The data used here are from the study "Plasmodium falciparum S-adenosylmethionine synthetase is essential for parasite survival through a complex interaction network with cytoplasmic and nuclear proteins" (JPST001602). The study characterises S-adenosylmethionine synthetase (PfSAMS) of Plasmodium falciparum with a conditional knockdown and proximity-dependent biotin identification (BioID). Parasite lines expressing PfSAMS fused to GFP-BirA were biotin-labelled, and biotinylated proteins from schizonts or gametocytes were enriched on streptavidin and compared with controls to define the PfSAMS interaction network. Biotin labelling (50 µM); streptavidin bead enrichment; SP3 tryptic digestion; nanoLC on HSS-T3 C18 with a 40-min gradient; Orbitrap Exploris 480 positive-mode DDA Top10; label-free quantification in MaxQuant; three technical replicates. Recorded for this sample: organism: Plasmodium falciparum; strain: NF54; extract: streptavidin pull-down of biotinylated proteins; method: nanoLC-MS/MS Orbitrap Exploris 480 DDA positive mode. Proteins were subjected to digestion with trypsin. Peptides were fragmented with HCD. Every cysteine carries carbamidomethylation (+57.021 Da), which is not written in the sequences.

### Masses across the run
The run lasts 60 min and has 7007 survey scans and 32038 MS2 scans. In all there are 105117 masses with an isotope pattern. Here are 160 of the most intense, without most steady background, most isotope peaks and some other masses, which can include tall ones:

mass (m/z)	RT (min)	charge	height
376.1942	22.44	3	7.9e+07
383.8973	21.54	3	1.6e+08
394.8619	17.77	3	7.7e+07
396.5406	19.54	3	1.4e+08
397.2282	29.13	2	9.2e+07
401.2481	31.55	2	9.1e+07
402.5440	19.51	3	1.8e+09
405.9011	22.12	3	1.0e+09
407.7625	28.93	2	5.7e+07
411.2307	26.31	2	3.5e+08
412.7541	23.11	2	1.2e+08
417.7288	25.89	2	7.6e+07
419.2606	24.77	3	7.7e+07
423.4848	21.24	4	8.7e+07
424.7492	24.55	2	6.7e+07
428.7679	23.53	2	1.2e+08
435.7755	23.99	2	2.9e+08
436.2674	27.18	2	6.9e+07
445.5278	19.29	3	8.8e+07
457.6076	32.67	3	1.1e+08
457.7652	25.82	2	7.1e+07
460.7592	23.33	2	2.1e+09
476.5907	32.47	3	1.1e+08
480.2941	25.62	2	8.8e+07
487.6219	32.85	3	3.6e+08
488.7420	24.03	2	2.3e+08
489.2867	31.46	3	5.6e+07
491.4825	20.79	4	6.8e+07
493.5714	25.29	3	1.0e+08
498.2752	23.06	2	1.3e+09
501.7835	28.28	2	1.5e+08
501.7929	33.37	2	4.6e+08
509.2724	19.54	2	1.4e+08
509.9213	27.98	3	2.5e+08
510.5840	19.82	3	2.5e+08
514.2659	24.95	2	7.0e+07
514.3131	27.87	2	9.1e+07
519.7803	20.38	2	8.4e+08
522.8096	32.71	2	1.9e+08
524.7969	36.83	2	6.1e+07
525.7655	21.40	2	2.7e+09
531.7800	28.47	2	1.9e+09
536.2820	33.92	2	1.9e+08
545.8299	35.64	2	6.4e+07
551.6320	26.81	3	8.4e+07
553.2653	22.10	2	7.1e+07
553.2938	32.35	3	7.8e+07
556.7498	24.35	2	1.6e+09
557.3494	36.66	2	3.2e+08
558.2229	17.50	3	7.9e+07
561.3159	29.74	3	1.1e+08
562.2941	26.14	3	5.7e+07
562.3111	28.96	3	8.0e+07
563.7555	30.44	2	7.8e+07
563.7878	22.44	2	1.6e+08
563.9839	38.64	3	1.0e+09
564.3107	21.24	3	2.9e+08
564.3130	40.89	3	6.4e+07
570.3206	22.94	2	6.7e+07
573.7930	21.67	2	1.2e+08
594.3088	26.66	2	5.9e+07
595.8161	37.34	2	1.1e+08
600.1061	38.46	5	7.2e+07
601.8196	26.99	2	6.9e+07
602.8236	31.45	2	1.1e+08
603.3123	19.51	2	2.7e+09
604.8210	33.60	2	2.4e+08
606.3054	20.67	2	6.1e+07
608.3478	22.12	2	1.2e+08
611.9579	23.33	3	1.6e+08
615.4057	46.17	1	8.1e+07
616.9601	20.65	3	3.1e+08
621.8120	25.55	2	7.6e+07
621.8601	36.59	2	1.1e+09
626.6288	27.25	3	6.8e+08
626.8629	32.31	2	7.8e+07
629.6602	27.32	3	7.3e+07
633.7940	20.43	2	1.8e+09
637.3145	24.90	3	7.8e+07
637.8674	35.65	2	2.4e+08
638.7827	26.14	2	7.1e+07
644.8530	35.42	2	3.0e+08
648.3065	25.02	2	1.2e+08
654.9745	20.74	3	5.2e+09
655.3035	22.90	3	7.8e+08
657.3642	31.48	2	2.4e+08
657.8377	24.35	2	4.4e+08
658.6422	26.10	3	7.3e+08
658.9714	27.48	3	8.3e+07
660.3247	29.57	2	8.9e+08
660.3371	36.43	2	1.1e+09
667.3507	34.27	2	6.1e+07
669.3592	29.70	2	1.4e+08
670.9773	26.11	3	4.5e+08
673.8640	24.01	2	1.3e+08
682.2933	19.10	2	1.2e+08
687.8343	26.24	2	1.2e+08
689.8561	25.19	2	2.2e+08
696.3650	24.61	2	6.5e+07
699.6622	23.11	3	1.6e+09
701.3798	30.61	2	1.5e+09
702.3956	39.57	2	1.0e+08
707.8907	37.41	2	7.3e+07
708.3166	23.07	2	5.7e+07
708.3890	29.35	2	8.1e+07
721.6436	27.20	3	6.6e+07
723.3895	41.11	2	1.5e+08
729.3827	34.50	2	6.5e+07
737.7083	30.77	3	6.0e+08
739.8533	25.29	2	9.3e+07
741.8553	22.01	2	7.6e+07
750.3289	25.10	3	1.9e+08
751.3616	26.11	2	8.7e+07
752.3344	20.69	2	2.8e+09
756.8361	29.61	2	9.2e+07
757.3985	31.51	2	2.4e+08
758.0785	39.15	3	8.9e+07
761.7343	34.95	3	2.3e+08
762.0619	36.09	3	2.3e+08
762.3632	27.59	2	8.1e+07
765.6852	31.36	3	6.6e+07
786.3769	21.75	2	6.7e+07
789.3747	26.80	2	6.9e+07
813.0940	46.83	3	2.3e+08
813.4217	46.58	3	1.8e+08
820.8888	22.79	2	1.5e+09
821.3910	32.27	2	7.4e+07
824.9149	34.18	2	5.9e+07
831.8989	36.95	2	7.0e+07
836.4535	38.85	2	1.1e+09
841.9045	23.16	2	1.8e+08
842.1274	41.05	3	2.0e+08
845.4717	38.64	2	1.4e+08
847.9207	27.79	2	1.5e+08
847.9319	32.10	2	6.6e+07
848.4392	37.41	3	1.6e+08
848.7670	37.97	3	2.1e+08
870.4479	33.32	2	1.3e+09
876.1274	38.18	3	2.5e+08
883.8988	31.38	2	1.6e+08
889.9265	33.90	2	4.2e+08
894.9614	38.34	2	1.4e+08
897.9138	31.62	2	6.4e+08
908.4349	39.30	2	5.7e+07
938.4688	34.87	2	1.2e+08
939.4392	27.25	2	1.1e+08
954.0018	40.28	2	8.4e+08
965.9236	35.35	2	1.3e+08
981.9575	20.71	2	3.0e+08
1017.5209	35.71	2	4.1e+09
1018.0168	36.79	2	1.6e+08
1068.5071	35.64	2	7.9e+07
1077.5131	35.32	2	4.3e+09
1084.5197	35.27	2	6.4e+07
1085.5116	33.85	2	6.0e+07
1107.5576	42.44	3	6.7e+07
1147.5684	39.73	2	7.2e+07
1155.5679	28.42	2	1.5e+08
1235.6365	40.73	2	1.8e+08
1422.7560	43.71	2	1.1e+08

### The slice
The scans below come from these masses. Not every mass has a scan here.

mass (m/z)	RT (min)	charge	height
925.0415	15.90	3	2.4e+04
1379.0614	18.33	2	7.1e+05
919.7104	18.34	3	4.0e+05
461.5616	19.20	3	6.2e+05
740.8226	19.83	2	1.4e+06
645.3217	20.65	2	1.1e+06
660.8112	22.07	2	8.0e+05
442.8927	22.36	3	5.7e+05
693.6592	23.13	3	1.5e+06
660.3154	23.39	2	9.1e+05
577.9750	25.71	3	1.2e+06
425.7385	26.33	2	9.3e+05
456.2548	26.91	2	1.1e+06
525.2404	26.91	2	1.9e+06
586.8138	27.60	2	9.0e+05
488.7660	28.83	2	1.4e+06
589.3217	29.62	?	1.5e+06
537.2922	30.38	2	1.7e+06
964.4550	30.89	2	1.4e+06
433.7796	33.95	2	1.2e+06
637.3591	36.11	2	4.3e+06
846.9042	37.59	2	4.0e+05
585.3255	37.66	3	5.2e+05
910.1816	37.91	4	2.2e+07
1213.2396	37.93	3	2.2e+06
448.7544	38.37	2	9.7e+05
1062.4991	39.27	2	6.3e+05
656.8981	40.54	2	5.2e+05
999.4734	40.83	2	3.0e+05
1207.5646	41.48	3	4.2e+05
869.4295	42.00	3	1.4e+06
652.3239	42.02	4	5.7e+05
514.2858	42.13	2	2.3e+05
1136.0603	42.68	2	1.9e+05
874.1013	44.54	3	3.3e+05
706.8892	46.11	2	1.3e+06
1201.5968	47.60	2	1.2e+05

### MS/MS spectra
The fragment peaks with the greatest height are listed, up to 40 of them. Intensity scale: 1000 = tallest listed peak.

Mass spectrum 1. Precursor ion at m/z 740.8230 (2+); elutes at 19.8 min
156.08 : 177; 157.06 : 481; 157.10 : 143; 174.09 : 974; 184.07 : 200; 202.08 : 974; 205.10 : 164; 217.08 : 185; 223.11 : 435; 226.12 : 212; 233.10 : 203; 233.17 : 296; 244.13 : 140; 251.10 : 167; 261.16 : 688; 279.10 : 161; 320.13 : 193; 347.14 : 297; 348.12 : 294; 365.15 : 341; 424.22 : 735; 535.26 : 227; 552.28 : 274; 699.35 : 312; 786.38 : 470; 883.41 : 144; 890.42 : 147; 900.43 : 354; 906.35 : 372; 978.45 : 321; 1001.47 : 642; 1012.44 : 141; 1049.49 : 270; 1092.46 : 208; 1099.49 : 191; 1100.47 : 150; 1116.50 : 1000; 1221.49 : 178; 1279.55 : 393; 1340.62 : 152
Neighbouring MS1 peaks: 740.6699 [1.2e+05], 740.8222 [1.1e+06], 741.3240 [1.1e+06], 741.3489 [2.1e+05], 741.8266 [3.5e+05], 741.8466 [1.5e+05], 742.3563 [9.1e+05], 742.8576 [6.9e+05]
Peak annotations:
261.16  y2 +NK
424.22  y3 +Y
552.28  y4 +Q
699.35  y5 +F
786.38  y6 +S
900.43  y7 +N
1001.47  y8 +T
1116.50  y9 +D
1279.55  y10 +Y
202.08  b2 +NS
365.15  b3 +Y
244.13  y2-NH3
535.26  y4-NH3
883.41  y7-NH3
184.07  b2-H2O
347.14  b3-H2O
348.12  b3-NH3
174.09  a2
217.08  DT internal
223.11  SY-CO internal
233.10  SY-H2O internal
251.10  SY internal
279.10  YD internal
Proposed sequence: NSYDTNSFQYNK (almost certain)

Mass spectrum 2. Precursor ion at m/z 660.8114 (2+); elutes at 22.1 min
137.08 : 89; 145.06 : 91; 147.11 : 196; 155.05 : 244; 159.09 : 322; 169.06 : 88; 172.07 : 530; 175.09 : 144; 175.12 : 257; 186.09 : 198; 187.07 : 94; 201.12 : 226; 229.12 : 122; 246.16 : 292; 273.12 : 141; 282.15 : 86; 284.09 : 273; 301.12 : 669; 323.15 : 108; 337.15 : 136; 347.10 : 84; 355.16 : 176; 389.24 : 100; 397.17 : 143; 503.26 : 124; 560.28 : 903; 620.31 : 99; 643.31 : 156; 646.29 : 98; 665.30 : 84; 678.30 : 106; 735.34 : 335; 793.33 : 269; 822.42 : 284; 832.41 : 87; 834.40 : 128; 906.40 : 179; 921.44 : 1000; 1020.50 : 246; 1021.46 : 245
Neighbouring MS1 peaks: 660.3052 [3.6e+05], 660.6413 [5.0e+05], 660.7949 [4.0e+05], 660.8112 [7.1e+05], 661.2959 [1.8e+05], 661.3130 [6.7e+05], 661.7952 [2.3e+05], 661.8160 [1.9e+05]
Peak annotations:
147.11  y1 +K
389.24  y3 +LE
620.31  y5 +CA
735.34  y6 +D
834.40  y7 +V
921.44  y8 +S
1020.50  y9 +V
172.07  b2 +GN
301.12  b3 +E
155.05  b2-NH3
284.09  b3-NH3
273.12  a3
201.12  EV-CO internal
229.12  EV internal
347.10  DCA internal
Proposed sequence: GNEVSVDCALEK (almost certain)

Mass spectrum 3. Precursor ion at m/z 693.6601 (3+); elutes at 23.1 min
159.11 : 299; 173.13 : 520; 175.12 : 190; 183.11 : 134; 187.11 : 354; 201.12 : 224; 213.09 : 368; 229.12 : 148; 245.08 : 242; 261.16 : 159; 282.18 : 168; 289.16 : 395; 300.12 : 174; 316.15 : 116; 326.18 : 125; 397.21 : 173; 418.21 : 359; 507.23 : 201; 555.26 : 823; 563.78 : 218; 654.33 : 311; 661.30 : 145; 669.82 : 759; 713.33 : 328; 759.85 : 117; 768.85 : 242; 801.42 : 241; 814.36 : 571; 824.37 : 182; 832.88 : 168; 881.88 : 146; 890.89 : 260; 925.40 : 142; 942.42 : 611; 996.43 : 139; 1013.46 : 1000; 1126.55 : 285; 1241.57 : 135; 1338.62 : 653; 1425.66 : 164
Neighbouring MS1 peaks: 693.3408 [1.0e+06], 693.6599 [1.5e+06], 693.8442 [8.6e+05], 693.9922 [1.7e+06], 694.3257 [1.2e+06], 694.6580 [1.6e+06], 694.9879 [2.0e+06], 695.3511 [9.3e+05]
Peak annotations:
175.12  y1 +R
289.16  y2 +N
418.21  y3 +E
555.26  y4 +H
654.33  y5 +V
814.36  y6 +C
942.42  y7 +Q
1013.46  y8 +A
507.23  y8^2
1126.55  y9 +I
563.78  y9^2
1241.57  y10 +D
1338.62  y11 +P
669.82  y11^2
713.33  y12^2 +S
832.88  y14^2 +E[-18.0106]Q
187.11  b2 +VS
925.40  y7-NH3
996.43  y8-NH3
661.30  y11-NH3^2
768.85  y13-NH3^2
824.37  y14-NH3^2
881.88  y15-NH3^2
282.18  b3-H2O
397.21  b4-H2O
159.11  a2
173.13  SI-CO internal
183.11  SI-H2O internal
201.12  SI internal
213.09  PD internal
229.12  ID internal
300.12  SPD internal
316.15  SID internal
Proposed sequence: VSIDE[-18.0106]QSPDIAQCVHENR (about even); VSID[-18.0106]EQSPDIAQCVHENR (less likely)
The peaks do not settle the modification site.

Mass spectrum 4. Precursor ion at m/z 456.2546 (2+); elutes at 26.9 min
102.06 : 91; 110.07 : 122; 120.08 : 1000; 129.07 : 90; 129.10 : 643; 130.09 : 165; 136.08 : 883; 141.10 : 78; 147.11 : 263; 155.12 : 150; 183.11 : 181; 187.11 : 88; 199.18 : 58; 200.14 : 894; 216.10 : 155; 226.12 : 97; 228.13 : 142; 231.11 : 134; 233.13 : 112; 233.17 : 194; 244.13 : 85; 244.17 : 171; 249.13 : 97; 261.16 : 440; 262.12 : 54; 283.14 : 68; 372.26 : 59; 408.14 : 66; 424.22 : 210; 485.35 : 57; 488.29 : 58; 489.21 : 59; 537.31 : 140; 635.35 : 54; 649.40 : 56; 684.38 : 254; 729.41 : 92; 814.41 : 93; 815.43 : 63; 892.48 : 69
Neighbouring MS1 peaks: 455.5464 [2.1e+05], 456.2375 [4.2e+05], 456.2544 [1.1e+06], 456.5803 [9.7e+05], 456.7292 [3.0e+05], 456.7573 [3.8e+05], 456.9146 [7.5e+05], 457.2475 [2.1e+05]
Peak annotations:
147.11  y1 +K
261.16  y2 +N
424.22  y3 +Y
537.31  y4 +L
684.38  y5 +F
228.13  b2 +NI
488.29  b4 +FL
129.10  y1-H2O
130.09  y1-NH3
244.13  y2-NH3
200.14  a2
120.08  F immonium
136.08  Y immonium
Proposed sequence: NIFLYNK (about even); NLFIYNK (about even)
Mass alone cannot separate the I and L versions.

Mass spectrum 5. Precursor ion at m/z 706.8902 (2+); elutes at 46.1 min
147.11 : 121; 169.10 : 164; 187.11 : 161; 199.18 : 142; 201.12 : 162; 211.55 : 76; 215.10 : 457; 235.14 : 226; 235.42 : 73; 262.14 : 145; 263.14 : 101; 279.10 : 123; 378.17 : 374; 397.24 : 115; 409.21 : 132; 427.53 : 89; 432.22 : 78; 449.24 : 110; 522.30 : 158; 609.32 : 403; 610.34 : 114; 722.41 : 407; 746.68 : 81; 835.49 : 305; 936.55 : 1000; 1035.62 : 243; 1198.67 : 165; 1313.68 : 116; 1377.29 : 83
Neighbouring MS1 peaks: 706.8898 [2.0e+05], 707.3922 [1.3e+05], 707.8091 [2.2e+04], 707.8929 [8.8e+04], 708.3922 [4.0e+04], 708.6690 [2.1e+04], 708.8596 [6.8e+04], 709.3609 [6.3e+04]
Peak annotations:
147.11  y1 +K
262.14  y2 +D
409.21  y3 +F
522.30  y4 +L
609.32  y5 +S
722.41  y6 +L
835.49  y7 +I
936.55  y8 +T
1035.62  y9 +V
1198.67  y10 +Y
1313.68  y11 +D
215.10  b2 +VD
378.17  b3 +Y
187.11  a2
201.12  VT internal
235.14  YV-CO internal
263.14  YV internal
279.10  DY internal
Proposed sequence: VDYVTILSLFDK (almost certain)

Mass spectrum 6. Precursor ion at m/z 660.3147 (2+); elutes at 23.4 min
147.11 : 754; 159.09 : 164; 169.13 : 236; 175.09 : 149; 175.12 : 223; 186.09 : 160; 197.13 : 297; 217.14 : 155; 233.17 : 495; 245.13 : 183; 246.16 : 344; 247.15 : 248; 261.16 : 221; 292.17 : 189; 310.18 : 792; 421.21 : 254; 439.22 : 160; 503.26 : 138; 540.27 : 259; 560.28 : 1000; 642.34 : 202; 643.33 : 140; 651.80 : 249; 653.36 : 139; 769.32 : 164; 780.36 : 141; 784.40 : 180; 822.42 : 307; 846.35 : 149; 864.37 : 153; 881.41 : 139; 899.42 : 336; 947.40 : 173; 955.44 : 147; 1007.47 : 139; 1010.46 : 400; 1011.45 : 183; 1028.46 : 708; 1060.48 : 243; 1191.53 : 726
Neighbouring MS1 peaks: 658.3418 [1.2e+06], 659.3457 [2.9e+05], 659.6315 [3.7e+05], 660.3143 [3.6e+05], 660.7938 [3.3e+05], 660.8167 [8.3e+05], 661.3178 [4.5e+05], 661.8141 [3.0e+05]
Peak annotations:
147.11  y1 +K
310.18  y2 +Y
439.22  y3 +E
540.27  y4 +T
653.36  y5 +L
784.40  y6 +M
899.42  y7 +D
1028.46  y8 +E
1191.53  y9 +Y
292.17  b2 +KY
421.21  b3 +E
780.36  b6 +DML
881.41  b7 +T
1010.46  b8 +E
1011.45  y8-NH3
651.80  precursor-NH3^2
217.14  ML-CO internal
245.13  ML internal
Proposed sequence: KYEDMLTEYK (almost certain)

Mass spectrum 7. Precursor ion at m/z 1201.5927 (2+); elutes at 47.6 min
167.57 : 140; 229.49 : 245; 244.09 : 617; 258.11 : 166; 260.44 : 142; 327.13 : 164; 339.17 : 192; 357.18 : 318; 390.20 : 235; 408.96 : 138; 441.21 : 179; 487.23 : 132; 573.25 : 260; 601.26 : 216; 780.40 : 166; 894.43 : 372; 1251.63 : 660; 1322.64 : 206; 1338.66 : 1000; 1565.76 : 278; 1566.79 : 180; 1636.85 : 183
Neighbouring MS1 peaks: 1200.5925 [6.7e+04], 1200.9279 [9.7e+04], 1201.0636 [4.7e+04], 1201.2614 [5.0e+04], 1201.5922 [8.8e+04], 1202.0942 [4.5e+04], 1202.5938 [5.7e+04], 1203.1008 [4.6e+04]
Peak annotations:
390.20  y3 +NEK
780.40  y6 +NYL
894.43  y7 +N
1251.63  y10 +PFL
1338.66  y11 +S
1636.85  y14 +ANI
244.09  b2 +EN
357.18  b3 +L
339.17  b3-H2O
487.23  b4-NH3
601.26  b5-H2O
Proposed sequence: ENLFDFANISPFLNNYLNEK (highly likely)

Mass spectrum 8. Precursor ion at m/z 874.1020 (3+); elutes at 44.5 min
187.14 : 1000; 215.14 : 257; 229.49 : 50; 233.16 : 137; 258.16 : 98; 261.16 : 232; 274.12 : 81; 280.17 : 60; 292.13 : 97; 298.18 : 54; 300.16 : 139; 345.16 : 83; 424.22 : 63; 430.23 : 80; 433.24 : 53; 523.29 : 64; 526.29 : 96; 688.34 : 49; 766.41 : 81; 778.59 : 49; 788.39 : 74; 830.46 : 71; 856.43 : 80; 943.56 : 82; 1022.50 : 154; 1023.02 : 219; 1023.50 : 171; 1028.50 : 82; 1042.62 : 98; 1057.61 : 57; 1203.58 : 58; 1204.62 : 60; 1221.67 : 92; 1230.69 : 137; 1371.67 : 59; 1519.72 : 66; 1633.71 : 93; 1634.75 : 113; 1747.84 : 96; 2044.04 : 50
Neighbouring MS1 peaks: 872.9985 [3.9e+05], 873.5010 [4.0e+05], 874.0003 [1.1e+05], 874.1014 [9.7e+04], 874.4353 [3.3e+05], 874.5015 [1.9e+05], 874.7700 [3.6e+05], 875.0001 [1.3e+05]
Peak annotations:
261.16  y2 +NK
424.22  y3 +Y
523.29  y4 +V
766.41  y6 +KD
1028.50  y8 +FD
1371.67  y11 +DEV
1633.71  y13 +DF
1022.50  y17^2
1203.58  y21^2
215.14  b2 +TI
187.14  a2
274.12  FGS-H2O internal
280.17  PSL-H2O internal
292.13  FGS internal
298.18  PSL internal
526.29  PSLLD internal
Proposed sequence: TIFGSAPSLLDFDEVFDKDVYNK (highly likely)

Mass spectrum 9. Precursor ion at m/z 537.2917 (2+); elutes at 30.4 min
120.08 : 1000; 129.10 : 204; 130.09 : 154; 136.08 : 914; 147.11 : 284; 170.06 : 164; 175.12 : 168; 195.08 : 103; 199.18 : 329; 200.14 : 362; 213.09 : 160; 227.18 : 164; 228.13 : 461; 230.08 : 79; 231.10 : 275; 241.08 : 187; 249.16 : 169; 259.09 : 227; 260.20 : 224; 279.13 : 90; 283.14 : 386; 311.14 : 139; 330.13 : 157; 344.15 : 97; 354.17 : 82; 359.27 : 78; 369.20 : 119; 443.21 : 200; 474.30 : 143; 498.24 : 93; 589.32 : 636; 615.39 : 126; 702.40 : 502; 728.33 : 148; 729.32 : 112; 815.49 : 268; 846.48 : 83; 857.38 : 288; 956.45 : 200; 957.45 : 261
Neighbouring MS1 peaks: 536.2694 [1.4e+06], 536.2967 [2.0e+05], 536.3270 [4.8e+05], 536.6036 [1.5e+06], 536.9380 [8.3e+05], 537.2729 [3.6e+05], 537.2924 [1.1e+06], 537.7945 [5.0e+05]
Peak annotations:
147.11  y1 +K
260.20  y2 +I
359.27  y3 +V
474.30  y4 +D
589.32  y5 +D
702.40  y6 +I
815.49  y7 +L
259.09  b2 +EE
129.10  y1-H2O
130.09  y1-NH3
241.08  b2-H2O
354.17  b3-H2O
231.10  a2
330.13  DDV internal
344.15  IDD internal
443.21  IDDV internal
Proposed sequence: EELIDDVIK (almost certain)

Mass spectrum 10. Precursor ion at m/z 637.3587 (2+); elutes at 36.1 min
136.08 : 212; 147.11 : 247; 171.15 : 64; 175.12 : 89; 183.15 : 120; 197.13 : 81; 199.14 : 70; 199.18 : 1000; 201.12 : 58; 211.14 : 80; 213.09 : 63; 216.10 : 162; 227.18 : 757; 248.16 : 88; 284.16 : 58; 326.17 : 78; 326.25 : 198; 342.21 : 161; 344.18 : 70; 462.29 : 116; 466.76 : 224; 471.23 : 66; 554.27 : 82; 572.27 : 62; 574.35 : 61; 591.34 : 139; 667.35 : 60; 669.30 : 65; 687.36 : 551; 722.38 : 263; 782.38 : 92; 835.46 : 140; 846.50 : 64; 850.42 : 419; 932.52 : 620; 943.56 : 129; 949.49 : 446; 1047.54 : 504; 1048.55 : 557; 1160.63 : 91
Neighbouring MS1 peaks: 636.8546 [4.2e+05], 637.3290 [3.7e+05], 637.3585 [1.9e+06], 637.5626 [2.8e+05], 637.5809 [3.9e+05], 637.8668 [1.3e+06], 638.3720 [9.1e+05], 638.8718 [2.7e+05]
Peak annotations:
147.11  y1 +K
248.16  y2 +T
462.29  y4 +TI
591.34  y5 +E
722.38  y6 +M
835.46  y7 +L
932.52  y8 +P
466.76  y8^2
1047.54  y9 +D
1160.63  y10 +L
227.18  b2 +IL
342.21  b3 +D
199.18  a2
183.15  PL-CO internal
211.14  PL internal
213.09  DP internal
326.17  LDP internal
344.18  ETI internal
471.23  PLME internal
572.27  PLMET internal
1048.55  y9+i
Proposed sequence: ILDPLMETITK (almost certain)

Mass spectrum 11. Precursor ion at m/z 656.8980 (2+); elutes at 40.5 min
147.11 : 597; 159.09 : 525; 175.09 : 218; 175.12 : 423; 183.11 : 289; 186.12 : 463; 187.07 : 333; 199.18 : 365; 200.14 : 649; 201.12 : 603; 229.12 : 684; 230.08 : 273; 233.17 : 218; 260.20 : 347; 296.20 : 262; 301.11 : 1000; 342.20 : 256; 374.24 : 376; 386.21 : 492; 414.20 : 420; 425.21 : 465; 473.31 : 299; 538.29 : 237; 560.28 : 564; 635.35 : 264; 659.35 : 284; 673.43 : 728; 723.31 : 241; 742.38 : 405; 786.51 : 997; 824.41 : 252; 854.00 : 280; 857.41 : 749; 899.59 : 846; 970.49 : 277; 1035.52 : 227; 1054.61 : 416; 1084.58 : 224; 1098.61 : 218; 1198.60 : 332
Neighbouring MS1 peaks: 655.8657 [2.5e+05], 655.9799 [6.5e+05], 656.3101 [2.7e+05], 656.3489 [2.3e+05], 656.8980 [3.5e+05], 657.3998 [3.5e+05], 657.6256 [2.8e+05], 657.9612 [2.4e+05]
Peak annotations:
147.11  y1 +K
260.20  y2 +I
374.24  y3 +N
473.31  y4 +V
673.43  y6 +SI
786.51  y7 +I
899.59  y8 +L
187.07  b2 +AD
301.11  b3 +N
414.20  b4 +I
386.21  a4
Proposed sequence: ADNILISIVNIK (almost certain)
Likely interfering peptide: LDLIDGFLYDK/2 at m/z 656.35, with b2 229.12, b3 342.20, y3 425.21, y4 538.29, y6 742.38, y7 857.41, y8 970.49, y10 1198.60

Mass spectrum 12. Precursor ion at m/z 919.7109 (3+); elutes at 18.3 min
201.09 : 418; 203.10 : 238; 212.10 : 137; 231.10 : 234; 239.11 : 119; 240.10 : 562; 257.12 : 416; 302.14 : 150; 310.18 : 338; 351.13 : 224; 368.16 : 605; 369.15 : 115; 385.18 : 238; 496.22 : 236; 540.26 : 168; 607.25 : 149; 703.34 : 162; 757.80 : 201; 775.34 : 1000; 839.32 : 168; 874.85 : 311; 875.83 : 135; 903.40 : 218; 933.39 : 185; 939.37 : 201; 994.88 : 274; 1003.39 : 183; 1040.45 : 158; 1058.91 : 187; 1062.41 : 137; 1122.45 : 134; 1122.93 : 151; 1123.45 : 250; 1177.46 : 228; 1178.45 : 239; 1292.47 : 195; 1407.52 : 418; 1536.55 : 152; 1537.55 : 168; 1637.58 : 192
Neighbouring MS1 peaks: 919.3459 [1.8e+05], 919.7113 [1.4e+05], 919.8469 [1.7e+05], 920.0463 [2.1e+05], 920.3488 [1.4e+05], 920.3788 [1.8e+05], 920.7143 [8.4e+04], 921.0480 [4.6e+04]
Peak annotations:
775.34  y7
903.40  y8 +Q
1040.45  y9 +H
757.80  y13^2
839.32  y14^2 +Y
874.85  y15^2 +A
939.37  y16^2 +E
1003.39  y17^2 +Q
240.10  b2 +[-17.0265]-QQ
368.16  b3 +Q
496.22  b4 +Q
994.88  y17-NH3^2
1058.91  y18-NH3^2
1122.45  y19-H2O^2
1122.93  y19-NH3^2
351.13  b3-NH3
607.25  b5-NH3
212.10  a2
201.09  EA internal
257.12  QQ internal
385.18  QQQ internal
Proposed sequence: [-17.0265]-QQQQQQQEAYDDEDHQPEMEGGR (almost certain)

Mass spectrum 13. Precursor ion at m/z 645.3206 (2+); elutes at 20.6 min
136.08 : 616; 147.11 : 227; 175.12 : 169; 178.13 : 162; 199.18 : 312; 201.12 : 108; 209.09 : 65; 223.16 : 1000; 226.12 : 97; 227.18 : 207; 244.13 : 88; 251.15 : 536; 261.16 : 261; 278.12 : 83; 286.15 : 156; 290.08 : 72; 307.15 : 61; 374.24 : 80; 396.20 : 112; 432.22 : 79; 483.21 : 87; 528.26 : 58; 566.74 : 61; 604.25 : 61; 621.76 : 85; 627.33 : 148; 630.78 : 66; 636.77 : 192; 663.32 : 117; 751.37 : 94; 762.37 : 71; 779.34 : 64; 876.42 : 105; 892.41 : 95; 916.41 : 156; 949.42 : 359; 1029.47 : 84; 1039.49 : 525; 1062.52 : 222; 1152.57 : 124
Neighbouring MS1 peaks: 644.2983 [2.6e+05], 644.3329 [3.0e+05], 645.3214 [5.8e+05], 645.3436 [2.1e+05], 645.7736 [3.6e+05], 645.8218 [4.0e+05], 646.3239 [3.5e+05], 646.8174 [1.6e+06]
Peak annotations:
147.11  y1 +K
261.16  y2 +N
374.24  y3 +L
663.32  y5 +CE
1039.49  y8 +YNV
1152.57  y9 +I
251.15  b2 +HI
528.26  b4 +YN
627.33  b5 +V
916.41  b7 +CE
244.13  y2-NH3
396.20  b3-H2O
223.16  a2
278.12  YN internal
290.08  CE internal
136.08  Y immonium
Proposed sequence: HIYNVCELNK (almost certain)

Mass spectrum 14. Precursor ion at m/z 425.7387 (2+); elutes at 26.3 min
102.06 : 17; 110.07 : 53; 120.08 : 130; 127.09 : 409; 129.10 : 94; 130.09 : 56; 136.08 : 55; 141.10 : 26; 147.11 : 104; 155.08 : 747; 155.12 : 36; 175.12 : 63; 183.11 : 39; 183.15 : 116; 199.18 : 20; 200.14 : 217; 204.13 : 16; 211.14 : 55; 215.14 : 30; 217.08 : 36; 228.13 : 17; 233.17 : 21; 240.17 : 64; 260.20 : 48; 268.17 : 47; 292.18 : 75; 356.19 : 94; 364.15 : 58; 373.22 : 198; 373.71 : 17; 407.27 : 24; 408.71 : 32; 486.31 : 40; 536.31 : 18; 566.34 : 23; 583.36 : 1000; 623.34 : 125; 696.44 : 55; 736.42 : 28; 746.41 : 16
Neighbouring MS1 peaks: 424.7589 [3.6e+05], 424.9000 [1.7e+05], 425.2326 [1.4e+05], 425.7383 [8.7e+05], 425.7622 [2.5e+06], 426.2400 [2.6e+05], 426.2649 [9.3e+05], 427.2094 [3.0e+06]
Peak annotations:
147.11  y1 +K
260.20  y2 +I
407.27  y3 +F
536.31  y4 +E
623.34  y5 +S
736.42  y6 +I
228.13  b2 +NI
129.10  y1-H2O
130.09  y1-NH3
200.14  a2
102.06  E immonium
120.08  F immonium
Proposed sequence: NISEFIK (almost certain)

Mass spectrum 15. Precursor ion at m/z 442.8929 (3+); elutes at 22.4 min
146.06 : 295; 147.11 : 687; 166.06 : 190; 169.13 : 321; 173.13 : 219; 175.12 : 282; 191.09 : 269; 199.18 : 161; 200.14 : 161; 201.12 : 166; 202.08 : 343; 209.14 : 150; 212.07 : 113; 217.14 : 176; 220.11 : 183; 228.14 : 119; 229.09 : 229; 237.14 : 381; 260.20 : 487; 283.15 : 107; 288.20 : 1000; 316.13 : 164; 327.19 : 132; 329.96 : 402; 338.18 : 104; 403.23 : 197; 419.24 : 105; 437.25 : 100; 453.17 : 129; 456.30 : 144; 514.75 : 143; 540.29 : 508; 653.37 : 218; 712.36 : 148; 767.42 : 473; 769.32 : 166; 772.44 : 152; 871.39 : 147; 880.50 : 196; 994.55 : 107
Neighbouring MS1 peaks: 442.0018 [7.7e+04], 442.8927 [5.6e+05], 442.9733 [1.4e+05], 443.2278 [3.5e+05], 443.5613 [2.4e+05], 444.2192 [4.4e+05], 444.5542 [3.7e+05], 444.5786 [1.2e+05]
Peak annotations:
175.12  y1 +R
288.20  y2 +I
403.23  y3 +D
540.29  y4 +H
653.37  y5 +I
327.19  y5^2
767.42  y6 +N
880.50  y7 +L
994.55  y8 +N
191.09  a2
316.13  SNN internal
Proposed sequence: MSNNLNIHDIR (almost certain)

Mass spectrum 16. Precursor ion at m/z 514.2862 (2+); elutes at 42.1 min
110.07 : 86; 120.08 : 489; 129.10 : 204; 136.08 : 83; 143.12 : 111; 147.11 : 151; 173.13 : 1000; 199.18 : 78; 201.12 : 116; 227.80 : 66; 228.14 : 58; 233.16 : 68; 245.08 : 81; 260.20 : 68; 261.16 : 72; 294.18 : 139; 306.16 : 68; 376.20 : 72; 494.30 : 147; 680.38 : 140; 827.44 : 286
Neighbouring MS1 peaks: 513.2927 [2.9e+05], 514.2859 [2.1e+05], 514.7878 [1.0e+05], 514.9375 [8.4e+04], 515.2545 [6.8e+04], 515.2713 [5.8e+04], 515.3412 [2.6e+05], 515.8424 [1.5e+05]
Peak annotations:
147.11  y1 +K
294.18  y2 +F
494.30  y4 +SL
680.38  y5 +W
827.44  y6 +F
201.12  b2 +SI
129.10  y1-H2O
173.13  a2
233.16  IF-CO internal
261.16  IF internal
120.08  F immonium
Proposed sequence: SIFWSLFK (almost certain)

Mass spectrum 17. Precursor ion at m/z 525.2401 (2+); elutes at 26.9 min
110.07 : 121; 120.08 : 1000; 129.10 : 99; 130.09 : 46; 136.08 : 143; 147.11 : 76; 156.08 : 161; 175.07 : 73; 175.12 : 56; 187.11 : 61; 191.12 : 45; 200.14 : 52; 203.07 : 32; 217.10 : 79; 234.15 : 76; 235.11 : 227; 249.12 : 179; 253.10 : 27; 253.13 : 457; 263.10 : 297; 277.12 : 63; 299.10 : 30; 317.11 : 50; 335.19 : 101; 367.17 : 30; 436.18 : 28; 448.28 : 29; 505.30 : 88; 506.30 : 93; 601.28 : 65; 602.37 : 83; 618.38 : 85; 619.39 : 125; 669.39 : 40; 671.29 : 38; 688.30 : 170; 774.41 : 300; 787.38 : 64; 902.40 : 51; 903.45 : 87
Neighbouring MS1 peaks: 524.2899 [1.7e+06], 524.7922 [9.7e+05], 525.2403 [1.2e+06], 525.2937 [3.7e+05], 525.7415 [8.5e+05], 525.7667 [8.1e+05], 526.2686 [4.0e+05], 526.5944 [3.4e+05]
Peak annotations:
156.08  y1 +H
253.13  y2 +P
367.17  y3 +N
601.28  y5 +SF
688.30  y6 +S
787.38  y7 +V
902.40  y8 +D
263.10  b2 +FD
671.29  y6-NH3
235.11  a2
175.07  SS internal
187.11  VS internal
436.18  SSFN internal
110.07  H immonium
120.08  F immonium
Proposed sequence: FDVSSFNPH (almost certain)

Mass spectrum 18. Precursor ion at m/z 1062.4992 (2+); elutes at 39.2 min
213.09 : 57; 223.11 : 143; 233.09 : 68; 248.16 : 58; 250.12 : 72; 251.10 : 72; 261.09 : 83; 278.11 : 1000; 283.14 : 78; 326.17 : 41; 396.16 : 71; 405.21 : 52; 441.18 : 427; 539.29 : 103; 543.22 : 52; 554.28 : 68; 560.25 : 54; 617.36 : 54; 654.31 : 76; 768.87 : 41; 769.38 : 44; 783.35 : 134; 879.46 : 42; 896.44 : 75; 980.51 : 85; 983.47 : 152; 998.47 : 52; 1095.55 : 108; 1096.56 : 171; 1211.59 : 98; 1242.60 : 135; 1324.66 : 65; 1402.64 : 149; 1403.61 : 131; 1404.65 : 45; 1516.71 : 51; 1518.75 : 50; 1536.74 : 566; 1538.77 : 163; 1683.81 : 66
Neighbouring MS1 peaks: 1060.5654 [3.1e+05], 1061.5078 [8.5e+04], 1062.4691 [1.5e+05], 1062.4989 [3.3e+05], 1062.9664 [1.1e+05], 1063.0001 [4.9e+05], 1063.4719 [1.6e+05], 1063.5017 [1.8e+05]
Peak annotations:
248.16  y2 +TK
539.29  y4 +YQ
654.31  y5 +D
783.35  y6 +E
896.44  y7 +I
983.47  y8 +S
1096.56  y9 +L
1211.59  y10 +D
1324.66  y11 +L
1536.74  y13 +PD
768.87  y13^2
1683.81  y14 +F
278.11  b2 +YN
441.18  b3 +Y
1518.75  y13-H2O
261.09  b2-NH3
250.12  a2
213.09  PD internal
326.17  PDL internal
554.28  PDLDL internal
769.38  y13^2+i
Proposed sequence: YNYFPDLDLSIEDYQTK (almost certain)

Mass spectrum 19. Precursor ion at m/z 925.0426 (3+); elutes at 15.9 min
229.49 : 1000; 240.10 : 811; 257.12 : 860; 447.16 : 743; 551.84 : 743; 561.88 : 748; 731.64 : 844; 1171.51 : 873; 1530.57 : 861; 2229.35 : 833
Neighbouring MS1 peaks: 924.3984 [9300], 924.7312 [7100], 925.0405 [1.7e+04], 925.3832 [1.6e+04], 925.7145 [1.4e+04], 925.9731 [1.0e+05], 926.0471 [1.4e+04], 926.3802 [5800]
Peak annotations:
1530.57  y13
240.10  b2 +[-17.0265]-QQ
Proposed sequence: [-17.0265]-QQQQQQQEAYDDEDHQPEM[+15.9949]EGGR (about even)

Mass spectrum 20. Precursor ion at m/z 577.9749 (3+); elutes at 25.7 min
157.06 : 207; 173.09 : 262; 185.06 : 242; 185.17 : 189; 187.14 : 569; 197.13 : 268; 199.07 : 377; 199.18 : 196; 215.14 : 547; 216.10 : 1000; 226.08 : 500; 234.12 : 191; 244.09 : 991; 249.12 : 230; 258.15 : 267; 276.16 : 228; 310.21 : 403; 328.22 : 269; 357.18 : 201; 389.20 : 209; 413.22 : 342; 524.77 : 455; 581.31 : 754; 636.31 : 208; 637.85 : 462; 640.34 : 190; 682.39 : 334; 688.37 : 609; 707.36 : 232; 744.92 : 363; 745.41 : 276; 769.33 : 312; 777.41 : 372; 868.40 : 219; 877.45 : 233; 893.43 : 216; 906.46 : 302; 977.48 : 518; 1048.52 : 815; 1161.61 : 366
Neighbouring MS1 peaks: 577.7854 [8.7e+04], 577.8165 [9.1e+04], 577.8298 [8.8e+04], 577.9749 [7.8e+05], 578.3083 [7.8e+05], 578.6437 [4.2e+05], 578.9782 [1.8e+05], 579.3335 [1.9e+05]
Peak annotations:
276.16  y2 +EK
413.22  y3 +H
640.34  y5 +NI
777.41  y6 +H
389.20  y6^2
906.46  y7 +E
977.48  y8 +A
1048.52  y9 +A
524.77  y9^2
1161.61  y10 +L
581.31  y10^2
637.85  y11^2 +L
688.37  y12^2 +T
744.92  y13^2 +L
244.09  b2 +NE
357.18  b3 +L
258.15  y2-H2O
226.08  b2-H2O
216.10  a2
187.14  LT-CO internal
197.13  LT-H2O internal
215.14  LT internal
310.21  LTL-H2O internal
328.22  LTL internal
Proposed sequence: NELTLLAAEHNIHEK (almost certain)

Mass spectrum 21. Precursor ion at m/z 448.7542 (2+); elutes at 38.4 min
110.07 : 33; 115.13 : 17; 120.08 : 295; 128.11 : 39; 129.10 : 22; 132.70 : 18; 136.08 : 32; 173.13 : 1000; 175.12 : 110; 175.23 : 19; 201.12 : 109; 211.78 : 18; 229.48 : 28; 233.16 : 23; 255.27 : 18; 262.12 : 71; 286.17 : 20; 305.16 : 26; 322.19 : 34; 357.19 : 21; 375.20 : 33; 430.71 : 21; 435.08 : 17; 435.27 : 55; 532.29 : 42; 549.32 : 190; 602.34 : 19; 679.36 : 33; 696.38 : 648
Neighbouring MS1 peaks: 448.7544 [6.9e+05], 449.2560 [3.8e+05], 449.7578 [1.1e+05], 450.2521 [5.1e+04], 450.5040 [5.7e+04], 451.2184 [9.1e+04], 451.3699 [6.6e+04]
Peak annotations:
175.12  y1 +R
322.19  y2 +F
435.27  y3 +L
549.32  y4 +N
696.38  y5 +F
201.12  b2 +SI
305.16  y2-NH3
532.29  y4-NH3
679.36  y5-NH3
173.13  a2
262.12  FN internal
375.20  IFN internal
120.08  F immonium
Proposed sequence: SIFNLFR (almost certain)

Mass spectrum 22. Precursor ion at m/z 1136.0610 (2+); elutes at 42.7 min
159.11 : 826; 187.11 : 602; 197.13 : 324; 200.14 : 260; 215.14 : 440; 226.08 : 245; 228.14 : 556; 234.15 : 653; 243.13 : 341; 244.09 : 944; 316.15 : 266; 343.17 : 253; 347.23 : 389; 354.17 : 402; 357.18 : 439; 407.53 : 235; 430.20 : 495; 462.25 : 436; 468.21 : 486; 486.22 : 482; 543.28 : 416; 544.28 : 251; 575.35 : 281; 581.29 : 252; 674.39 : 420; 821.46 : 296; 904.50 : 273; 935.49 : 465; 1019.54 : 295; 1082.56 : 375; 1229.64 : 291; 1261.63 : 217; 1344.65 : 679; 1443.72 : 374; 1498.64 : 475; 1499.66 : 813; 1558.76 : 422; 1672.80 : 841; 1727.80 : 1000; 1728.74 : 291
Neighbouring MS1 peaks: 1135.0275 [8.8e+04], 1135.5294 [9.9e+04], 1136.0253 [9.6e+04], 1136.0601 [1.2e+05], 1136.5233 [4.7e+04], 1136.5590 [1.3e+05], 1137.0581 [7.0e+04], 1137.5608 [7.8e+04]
Peak annotations:
234.15  y2 +SK
347.23  y3 +L
674.39  y6 +NNV
821.46  y7 +F
935.49  y8 +N
1082.56  y9 +F
1229.64  y10 +F
1344.65  y11 +D
1443.72  y12 +V
1558.76  y13 +D
1672.80  y14 +N
243.13  b2 +EI
486.22  b4 +EN
354.17  b3-H2O
468.21  b4-H2O
581.29  b5-H2O
215.14  a2
200.14  NI-CO internal
226.08  EN-H2O internal
228.14  NI internal
244.09  EN internal
357.18  IEN internal
Proposed sequence: EIENINDVDFFNFNNVLSK (highly likely)

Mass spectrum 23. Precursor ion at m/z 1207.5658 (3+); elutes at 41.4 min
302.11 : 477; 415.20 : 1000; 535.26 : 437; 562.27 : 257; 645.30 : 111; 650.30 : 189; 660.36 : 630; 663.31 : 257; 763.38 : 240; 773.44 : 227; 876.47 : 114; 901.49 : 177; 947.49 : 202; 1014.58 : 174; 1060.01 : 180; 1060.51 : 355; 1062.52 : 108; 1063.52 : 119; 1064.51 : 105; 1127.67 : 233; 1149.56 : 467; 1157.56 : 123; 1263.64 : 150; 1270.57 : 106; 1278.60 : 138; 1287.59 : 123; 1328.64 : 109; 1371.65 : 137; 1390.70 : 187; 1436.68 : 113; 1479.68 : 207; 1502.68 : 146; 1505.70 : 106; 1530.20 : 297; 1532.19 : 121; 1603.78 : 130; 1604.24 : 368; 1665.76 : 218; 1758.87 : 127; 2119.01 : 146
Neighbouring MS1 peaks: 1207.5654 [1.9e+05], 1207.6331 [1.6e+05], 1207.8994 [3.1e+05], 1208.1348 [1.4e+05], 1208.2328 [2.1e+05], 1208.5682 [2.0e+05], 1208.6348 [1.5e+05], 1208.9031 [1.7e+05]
Peak annotations:
535.26  y4
650.30  y5 +D
763.38  y6 +L
876.47  y7 +I
947.49  y8 +A
1062.52  y9 +D
1149.56  y10 +S
1390.70  y12 +QI
1505.70  y13 +D
1665.76  y14 +C
2119.01  y18
1060.01  y18^2
1278.60  y22^2
1371.65  y24^2 +SV
1479.68  y26^2 +SE
1530.20  y27^2 +T
302.11  b3 +GN[-17.0265]F
415.20  b4 +L
562.27  b5 +F
663.31  b6 +T
1502.68  b14
645.30  b6-H2O
1060.51  y18^2+i
1063.52  y9+i
Proposed sequence: GN[-17.0265]FLFTSESVNEGHPDKICDQISDAILDSCLR (more likely than not)

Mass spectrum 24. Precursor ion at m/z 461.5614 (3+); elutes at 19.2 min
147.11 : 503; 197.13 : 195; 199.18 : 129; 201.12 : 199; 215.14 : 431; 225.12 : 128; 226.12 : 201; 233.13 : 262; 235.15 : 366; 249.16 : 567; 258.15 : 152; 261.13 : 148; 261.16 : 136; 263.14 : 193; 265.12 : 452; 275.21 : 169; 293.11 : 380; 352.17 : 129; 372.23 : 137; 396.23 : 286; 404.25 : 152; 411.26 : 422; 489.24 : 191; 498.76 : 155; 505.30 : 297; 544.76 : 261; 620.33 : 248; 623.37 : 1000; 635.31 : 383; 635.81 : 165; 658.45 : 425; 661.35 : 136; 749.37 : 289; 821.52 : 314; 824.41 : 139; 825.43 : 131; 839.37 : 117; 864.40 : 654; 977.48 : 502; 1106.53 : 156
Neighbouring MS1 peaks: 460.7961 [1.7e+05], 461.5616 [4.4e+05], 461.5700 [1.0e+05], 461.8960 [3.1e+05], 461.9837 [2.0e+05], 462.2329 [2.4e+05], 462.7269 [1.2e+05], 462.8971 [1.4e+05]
Peak annotations:
147.11  y1 +K
404.25  y3 +KE
505.30  y4 +T
620.33  y5 +D
749.37  y6 +E
864.40  y7 +D
977.48  y8 +L
489.24  y8^2
1106.53  y9 +E
258.15  y2-H2O
544.76  y9-H2O^2
249.16  a2
Proposed sequence: IYELDEDTKEK (almost certain)

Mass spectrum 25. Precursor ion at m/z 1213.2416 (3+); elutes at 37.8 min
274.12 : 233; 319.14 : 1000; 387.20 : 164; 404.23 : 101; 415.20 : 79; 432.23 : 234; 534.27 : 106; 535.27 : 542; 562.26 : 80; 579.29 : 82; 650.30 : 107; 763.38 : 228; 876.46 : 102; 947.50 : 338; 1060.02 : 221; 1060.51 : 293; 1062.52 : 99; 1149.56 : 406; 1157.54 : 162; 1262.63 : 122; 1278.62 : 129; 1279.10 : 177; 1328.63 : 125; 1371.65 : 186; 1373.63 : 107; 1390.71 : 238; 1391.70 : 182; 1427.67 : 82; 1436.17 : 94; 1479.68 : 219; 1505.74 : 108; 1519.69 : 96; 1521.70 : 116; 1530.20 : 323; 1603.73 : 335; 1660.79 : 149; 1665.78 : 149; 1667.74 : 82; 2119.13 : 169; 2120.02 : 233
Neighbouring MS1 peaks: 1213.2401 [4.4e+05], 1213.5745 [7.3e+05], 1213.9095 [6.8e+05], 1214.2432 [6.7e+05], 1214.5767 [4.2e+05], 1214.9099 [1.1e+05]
Peak annotations:
535.27  y4
650.30  y5 +D
763.38  y6 +L
876.46  y7 +I
947.50  y8 +A
1062.52  y9 +D
1149.56  y10 +S
1262.63  y11 +I
1390.71  y12 +Q
1505.74  y13 +D
1665.78  y14 +C
1060.02  y18^2
1278.62  y22^2
1371.65  y24^2 +SV
1436.17  y25^2 +E
1479.68  y26^2 +S
1530.20  y27^2 +T
1603.73  y28^2 +F
319.14  b3 +GNF
432.23  b4 +L
579.29  b5 +F
1519.69  b14
1427.67  y25-NH3^2
1521.70  y27-NH3^2
415.20  b4-NH3
562.26  b5-NH3
404.23  a4
Proposed sequence: GNFLFTSESVNEGHPDKICDQISDAILDSCLR (almost certain)

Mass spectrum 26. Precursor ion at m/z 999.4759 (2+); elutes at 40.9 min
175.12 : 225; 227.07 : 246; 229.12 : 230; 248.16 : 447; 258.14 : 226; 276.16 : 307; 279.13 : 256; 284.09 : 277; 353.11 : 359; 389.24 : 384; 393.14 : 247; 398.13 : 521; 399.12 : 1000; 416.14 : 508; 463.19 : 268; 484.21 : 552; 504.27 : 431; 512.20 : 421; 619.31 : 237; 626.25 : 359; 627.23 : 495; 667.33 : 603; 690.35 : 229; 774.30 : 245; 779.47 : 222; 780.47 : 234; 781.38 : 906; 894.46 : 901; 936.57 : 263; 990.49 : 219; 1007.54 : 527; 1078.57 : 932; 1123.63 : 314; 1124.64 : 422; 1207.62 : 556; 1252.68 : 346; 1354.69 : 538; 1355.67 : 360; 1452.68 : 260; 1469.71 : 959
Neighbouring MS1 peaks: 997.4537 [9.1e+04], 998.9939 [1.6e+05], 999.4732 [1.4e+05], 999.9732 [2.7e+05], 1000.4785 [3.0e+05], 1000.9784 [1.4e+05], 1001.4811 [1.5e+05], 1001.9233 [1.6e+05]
Peak annotations:
276.16  y2 +EK
389.24  y3 +I
504.27  y4 +D
667.33  y5 +Y
781.38  y6 +N
894.46  y7 +L
1007.54  y8 +L
1078.57  y9 +A
1207.62  y10 +E
1354.69  y11 +F
1469.71  y12 +D
416.14  b4
258.14  y2-H2O
1452.68  y12-NH3
227.07  b2-NH3
284.09  b3-NH3
398.13  b4-H2O
399.12  b4-NH3
512.20  b5-NH3
626.25  b6-H2O
627.23  b6-NH3
774.30  b7-NH3
229.12  DI internal
393.14  NYD internal
Proposed sequence: QDGDIDFEALLNYDIEK (almost certain)

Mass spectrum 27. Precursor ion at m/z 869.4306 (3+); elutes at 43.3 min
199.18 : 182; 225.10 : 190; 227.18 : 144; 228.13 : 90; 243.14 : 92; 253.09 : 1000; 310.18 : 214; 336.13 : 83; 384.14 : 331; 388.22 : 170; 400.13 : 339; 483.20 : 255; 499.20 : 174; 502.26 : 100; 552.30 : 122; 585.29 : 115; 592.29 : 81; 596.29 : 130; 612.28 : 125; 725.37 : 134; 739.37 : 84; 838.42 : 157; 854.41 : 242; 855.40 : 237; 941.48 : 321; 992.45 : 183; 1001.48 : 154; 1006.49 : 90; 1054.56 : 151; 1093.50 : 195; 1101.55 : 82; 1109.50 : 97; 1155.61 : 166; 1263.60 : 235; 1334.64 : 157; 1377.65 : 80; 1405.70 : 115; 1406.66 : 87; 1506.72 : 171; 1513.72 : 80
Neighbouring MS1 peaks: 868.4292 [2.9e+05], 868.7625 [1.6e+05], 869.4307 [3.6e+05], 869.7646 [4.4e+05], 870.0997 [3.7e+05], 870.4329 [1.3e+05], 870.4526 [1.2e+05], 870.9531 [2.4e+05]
Peak annotations:
310.18  y2 +YK
552.30  y4 +EL
855.40  y7 +GMD
992.45  y8 +H
1093.50  y9 +T
1263.60  y11 +GI
1334.64  y12 +A
1506.72  y14 +TA
253.09  b2 +DH
400.13  b3 +M[+15.9949]
499.20  b4 +V
612.28  b5 +L
725.37  b6 +L
854.41  b7 +E
1001.48  b8 +F
336.13  b3-CH4SO
592.29  b10-H2O^2
225.10  a2
199.18  LL-CO internal
227.18  LL internal
243.14  LE internal
Proposed sequence: DHM[+15.9949]VLLEFVTAAGITHGMDELYK (almost certain)

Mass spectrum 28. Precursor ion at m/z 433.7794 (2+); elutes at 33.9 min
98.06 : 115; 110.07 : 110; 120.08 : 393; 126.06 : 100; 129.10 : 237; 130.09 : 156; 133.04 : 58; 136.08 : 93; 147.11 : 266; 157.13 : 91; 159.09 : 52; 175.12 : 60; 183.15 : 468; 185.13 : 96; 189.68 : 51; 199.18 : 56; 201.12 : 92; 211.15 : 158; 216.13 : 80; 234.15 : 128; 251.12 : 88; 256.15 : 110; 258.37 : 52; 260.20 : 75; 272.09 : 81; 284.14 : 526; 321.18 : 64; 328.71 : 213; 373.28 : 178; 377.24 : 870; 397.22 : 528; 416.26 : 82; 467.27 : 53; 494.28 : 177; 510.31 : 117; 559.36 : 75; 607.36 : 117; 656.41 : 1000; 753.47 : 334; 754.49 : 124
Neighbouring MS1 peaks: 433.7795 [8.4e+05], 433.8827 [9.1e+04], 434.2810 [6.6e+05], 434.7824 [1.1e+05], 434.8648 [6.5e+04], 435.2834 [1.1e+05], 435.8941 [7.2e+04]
Peak annotations:
147.11  y1 +K
260.20  y2 +I
373.28  y3 +I
559.36  y4 +W
656.41  y5 +P
328.71  y5^2
753.47  y6 +P
377.24  y6^2
211.15  b2 +LP
494.28  b4 +PW
607.36  b5 +I
129.10  y1-H2O
130.09  y1-NH3
183.15  a2
256.15  PW-CO internal
284.14  PW internal
397.22  PWI internal
510.31  PWII internal
159.09  W immonium
Proposed sequence: LPPWIIK (almost certain)

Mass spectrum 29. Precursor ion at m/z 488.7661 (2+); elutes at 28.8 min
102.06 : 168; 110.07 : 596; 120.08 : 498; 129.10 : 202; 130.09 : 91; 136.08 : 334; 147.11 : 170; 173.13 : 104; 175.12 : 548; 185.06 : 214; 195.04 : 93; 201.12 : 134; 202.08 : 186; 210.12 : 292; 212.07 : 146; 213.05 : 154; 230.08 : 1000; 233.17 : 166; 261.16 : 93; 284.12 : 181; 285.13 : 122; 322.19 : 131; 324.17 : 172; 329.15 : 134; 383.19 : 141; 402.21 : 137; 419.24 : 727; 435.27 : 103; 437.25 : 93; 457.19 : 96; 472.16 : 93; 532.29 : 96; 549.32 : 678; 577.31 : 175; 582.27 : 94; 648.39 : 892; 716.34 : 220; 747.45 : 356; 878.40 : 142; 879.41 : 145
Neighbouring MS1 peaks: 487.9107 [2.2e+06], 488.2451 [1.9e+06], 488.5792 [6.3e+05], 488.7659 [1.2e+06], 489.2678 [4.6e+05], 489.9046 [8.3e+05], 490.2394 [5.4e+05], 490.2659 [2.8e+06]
Peak annotations:
175.12  y1 +R
435.27  y3 +FI
549.32  y4 +N
648.39  y5 +V
747.45  y6 +V
230.08  b2 +DN
329.15  b3 +V
532.29  y4-NH3
212.07  b2-H2O
213.05  b2-NH3
202.08  a2
233.17  FI-CO internal
261.16  FI internal
120.08  F immonium
Proposed sequence: DNVVNFIR (almost certain)

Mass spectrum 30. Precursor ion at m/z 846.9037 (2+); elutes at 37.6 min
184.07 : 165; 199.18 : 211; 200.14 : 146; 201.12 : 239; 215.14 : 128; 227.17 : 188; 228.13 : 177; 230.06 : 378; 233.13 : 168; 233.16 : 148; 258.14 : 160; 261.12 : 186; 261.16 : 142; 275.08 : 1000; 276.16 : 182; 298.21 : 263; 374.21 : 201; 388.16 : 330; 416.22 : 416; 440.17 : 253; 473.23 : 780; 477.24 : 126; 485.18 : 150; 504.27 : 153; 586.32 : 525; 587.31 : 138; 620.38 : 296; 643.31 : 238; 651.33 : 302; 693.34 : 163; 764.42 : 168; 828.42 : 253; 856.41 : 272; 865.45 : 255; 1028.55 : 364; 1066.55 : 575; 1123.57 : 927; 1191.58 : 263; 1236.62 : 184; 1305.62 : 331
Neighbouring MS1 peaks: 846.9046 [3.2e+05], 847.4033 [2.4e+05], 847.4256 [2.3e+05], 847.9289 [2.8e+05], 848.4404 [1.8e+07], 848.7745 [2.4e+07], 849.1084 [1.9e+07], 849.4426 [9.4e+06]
Peak annotations:
276.16  y2 +EK
504.27  y4 +DI
651.33  y5 +F
764.42  y6 +I
865.45  y7 +T
1028.55  y8 +Y
1191.58  y9 +Y
1305.62  y10 +N
275.08  b2 +CN
388.16  b3 +I
258.14  y2-H2O
374.21  y6-NH3^2
485.18  b4-NH3
Proposed sequence: CNINYYTIFDIEK (almost certain)

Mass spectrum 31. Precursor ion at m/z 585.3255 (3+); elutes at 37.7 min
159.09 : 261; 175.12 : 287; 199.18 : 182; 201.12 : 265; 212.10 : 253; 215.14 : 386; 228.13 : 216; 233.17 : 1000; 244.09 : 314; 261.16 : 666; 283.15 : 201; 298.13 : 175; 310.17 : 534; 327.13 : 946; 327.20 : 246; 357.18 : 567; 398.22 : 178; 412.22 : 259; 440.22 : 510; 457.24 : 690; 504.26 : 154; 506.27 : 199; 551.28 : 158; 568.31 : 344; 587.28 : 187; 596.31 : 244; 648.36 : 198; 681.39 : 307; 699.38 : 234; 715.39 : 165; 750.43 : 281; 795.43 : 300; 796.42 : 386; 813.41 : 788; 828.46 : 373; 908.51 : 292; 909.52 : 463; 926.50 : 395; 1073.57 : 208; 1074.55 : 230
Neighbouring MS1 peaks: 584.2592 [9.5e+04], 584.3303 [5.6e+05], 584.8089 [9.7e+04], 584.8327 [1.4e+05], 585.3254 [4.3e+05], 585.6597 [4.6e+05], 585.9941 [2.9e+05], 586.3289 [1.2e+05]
Peak annotations:
310.17  y2 +YK
457.24  y3 +F
699.38  y5 +EI
813.41  y6 +N
926.50  y7 +I
1073.57  y8 +F
568.31  b5
681.39  b6 +I
828.46  b7 +F
440.22  y3-NH3
551.28  b5-NH3
795.43  b13-H2O^2
327.13  PND internal
357.18  INE internal
587.28  PNDIF internal
Proposed sequence: IKPNDIFINEIFYK (almost certain)

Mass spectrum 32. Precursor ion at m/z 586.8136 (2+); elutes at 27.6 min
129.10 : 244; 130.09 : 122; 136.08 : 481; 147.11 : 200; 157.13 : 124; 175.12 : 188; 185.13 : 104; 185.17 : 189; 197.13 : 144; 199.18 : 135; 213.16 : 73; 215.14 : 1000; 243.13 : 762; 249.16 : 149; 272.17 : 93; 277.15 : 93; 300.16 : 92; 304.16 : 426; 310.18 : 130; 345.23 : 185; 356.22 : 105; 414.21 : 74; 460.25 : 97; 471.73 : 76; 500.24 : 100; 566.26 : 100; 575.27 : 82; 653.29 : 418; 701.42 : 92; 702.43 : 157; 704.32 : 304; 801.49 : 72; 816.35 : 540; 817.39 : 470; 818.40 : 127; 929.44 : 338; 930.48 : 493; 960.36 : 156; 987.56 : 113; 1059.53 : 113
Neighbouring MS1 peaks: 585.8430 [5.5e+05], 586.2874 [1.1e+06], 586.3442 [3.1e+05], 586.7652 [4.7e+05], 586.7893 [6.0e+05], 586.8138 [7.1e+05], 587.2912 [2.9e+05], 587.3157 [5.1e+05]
Peak annotations:
175.12  y1 +R
345.23  y3 +GI
460.25  y4 +D
575.27  y5 +D
704.32  y6 +E
930.48  y8 +II
1059.53  y9 +E
243.13  b2 +IE
356.22  b3 +I
215.14  a2
Proposed sequence: IEIIEDDGIR (almost certain)

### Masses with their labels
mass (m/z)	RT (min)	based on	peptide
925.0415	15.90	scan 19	[-17.0265]-QQQQQQQEAYDDEDHQPEM[+15.9949]EGGR (uncertain)
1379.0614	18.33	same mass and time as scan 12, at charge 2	[-17.0265]-QQQQQQQEAYDDEDHQPEMEGGR
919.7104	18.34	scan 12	[-17.0265]-QQQQQQQEAYDDEDHQPEMEGGR
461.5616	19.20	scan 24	IYELDEDTKEK
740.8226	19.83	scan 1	NSYDTNSFQYNK
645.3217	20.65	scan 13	HIYNVCELNK
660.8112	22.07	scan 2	GNEVSVDCALEK
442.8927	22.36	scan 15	MSNNLNIHDIR
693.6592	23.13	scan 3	VSIDE[-18.0106]QSPDIAQCVHENR (site uncertain)
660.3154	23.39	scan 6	KYEDMLTEYK
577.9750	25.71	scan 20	NELTLLAAEHNIHEK
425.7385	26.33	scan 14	NISEFIK
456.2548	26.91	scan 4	NIFLYNK (I or L uncertain)
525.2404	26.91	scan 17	FDVSSFNPH
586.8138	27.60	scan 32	IEIIEDDGIR
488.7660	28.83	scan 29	DNVVNFIR
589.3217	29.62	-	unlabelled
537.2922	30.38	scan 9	EELIDDVIK
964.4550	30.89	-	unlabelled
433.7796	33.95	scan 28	LPPWIIK
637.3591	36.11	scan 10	ILDPLMETITK
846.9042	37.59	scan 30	CNINYYTIFDIEK
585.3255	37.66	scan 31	IKPNDIFINEIFYK
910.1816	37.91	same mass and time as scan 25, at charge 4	GNFLFTSESVNEGHPDKICDQISDAILDSCLR
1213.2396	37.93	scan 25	GNFLFTSESVNEGHPDKICDQISDAILDSCLR
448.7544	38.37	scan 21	SIFNLFR
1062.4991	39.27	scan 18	YNYFPDLDLSIEDYQTK
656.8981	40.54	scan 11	ADNILISIVNIK
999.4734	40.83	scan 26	QDGDIDFEALLNYDIEK
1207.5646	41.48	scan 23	GN[-17.0265]FLFTSESVNEGHPDKICDQISDAILDSCLR (uncertain)
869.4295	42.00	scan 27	DHM[+15.9949]VLLEFVTAAGITHGMDELYK
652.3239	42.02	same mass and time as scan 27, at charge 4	DHM[+15.9949]VLLEFVTAAGITHGMDELYK
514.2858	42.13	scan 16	SIFWSLFK
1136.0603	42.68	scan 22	EIENINDVDFFNFNNVLSK
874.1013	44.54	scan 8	TIFGSAPSLLDFDEVFDKDVYNK
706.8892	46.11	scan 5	VDYVTILSLFDK
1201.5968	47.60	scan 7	ENLFDFANISPFLNNYLNEK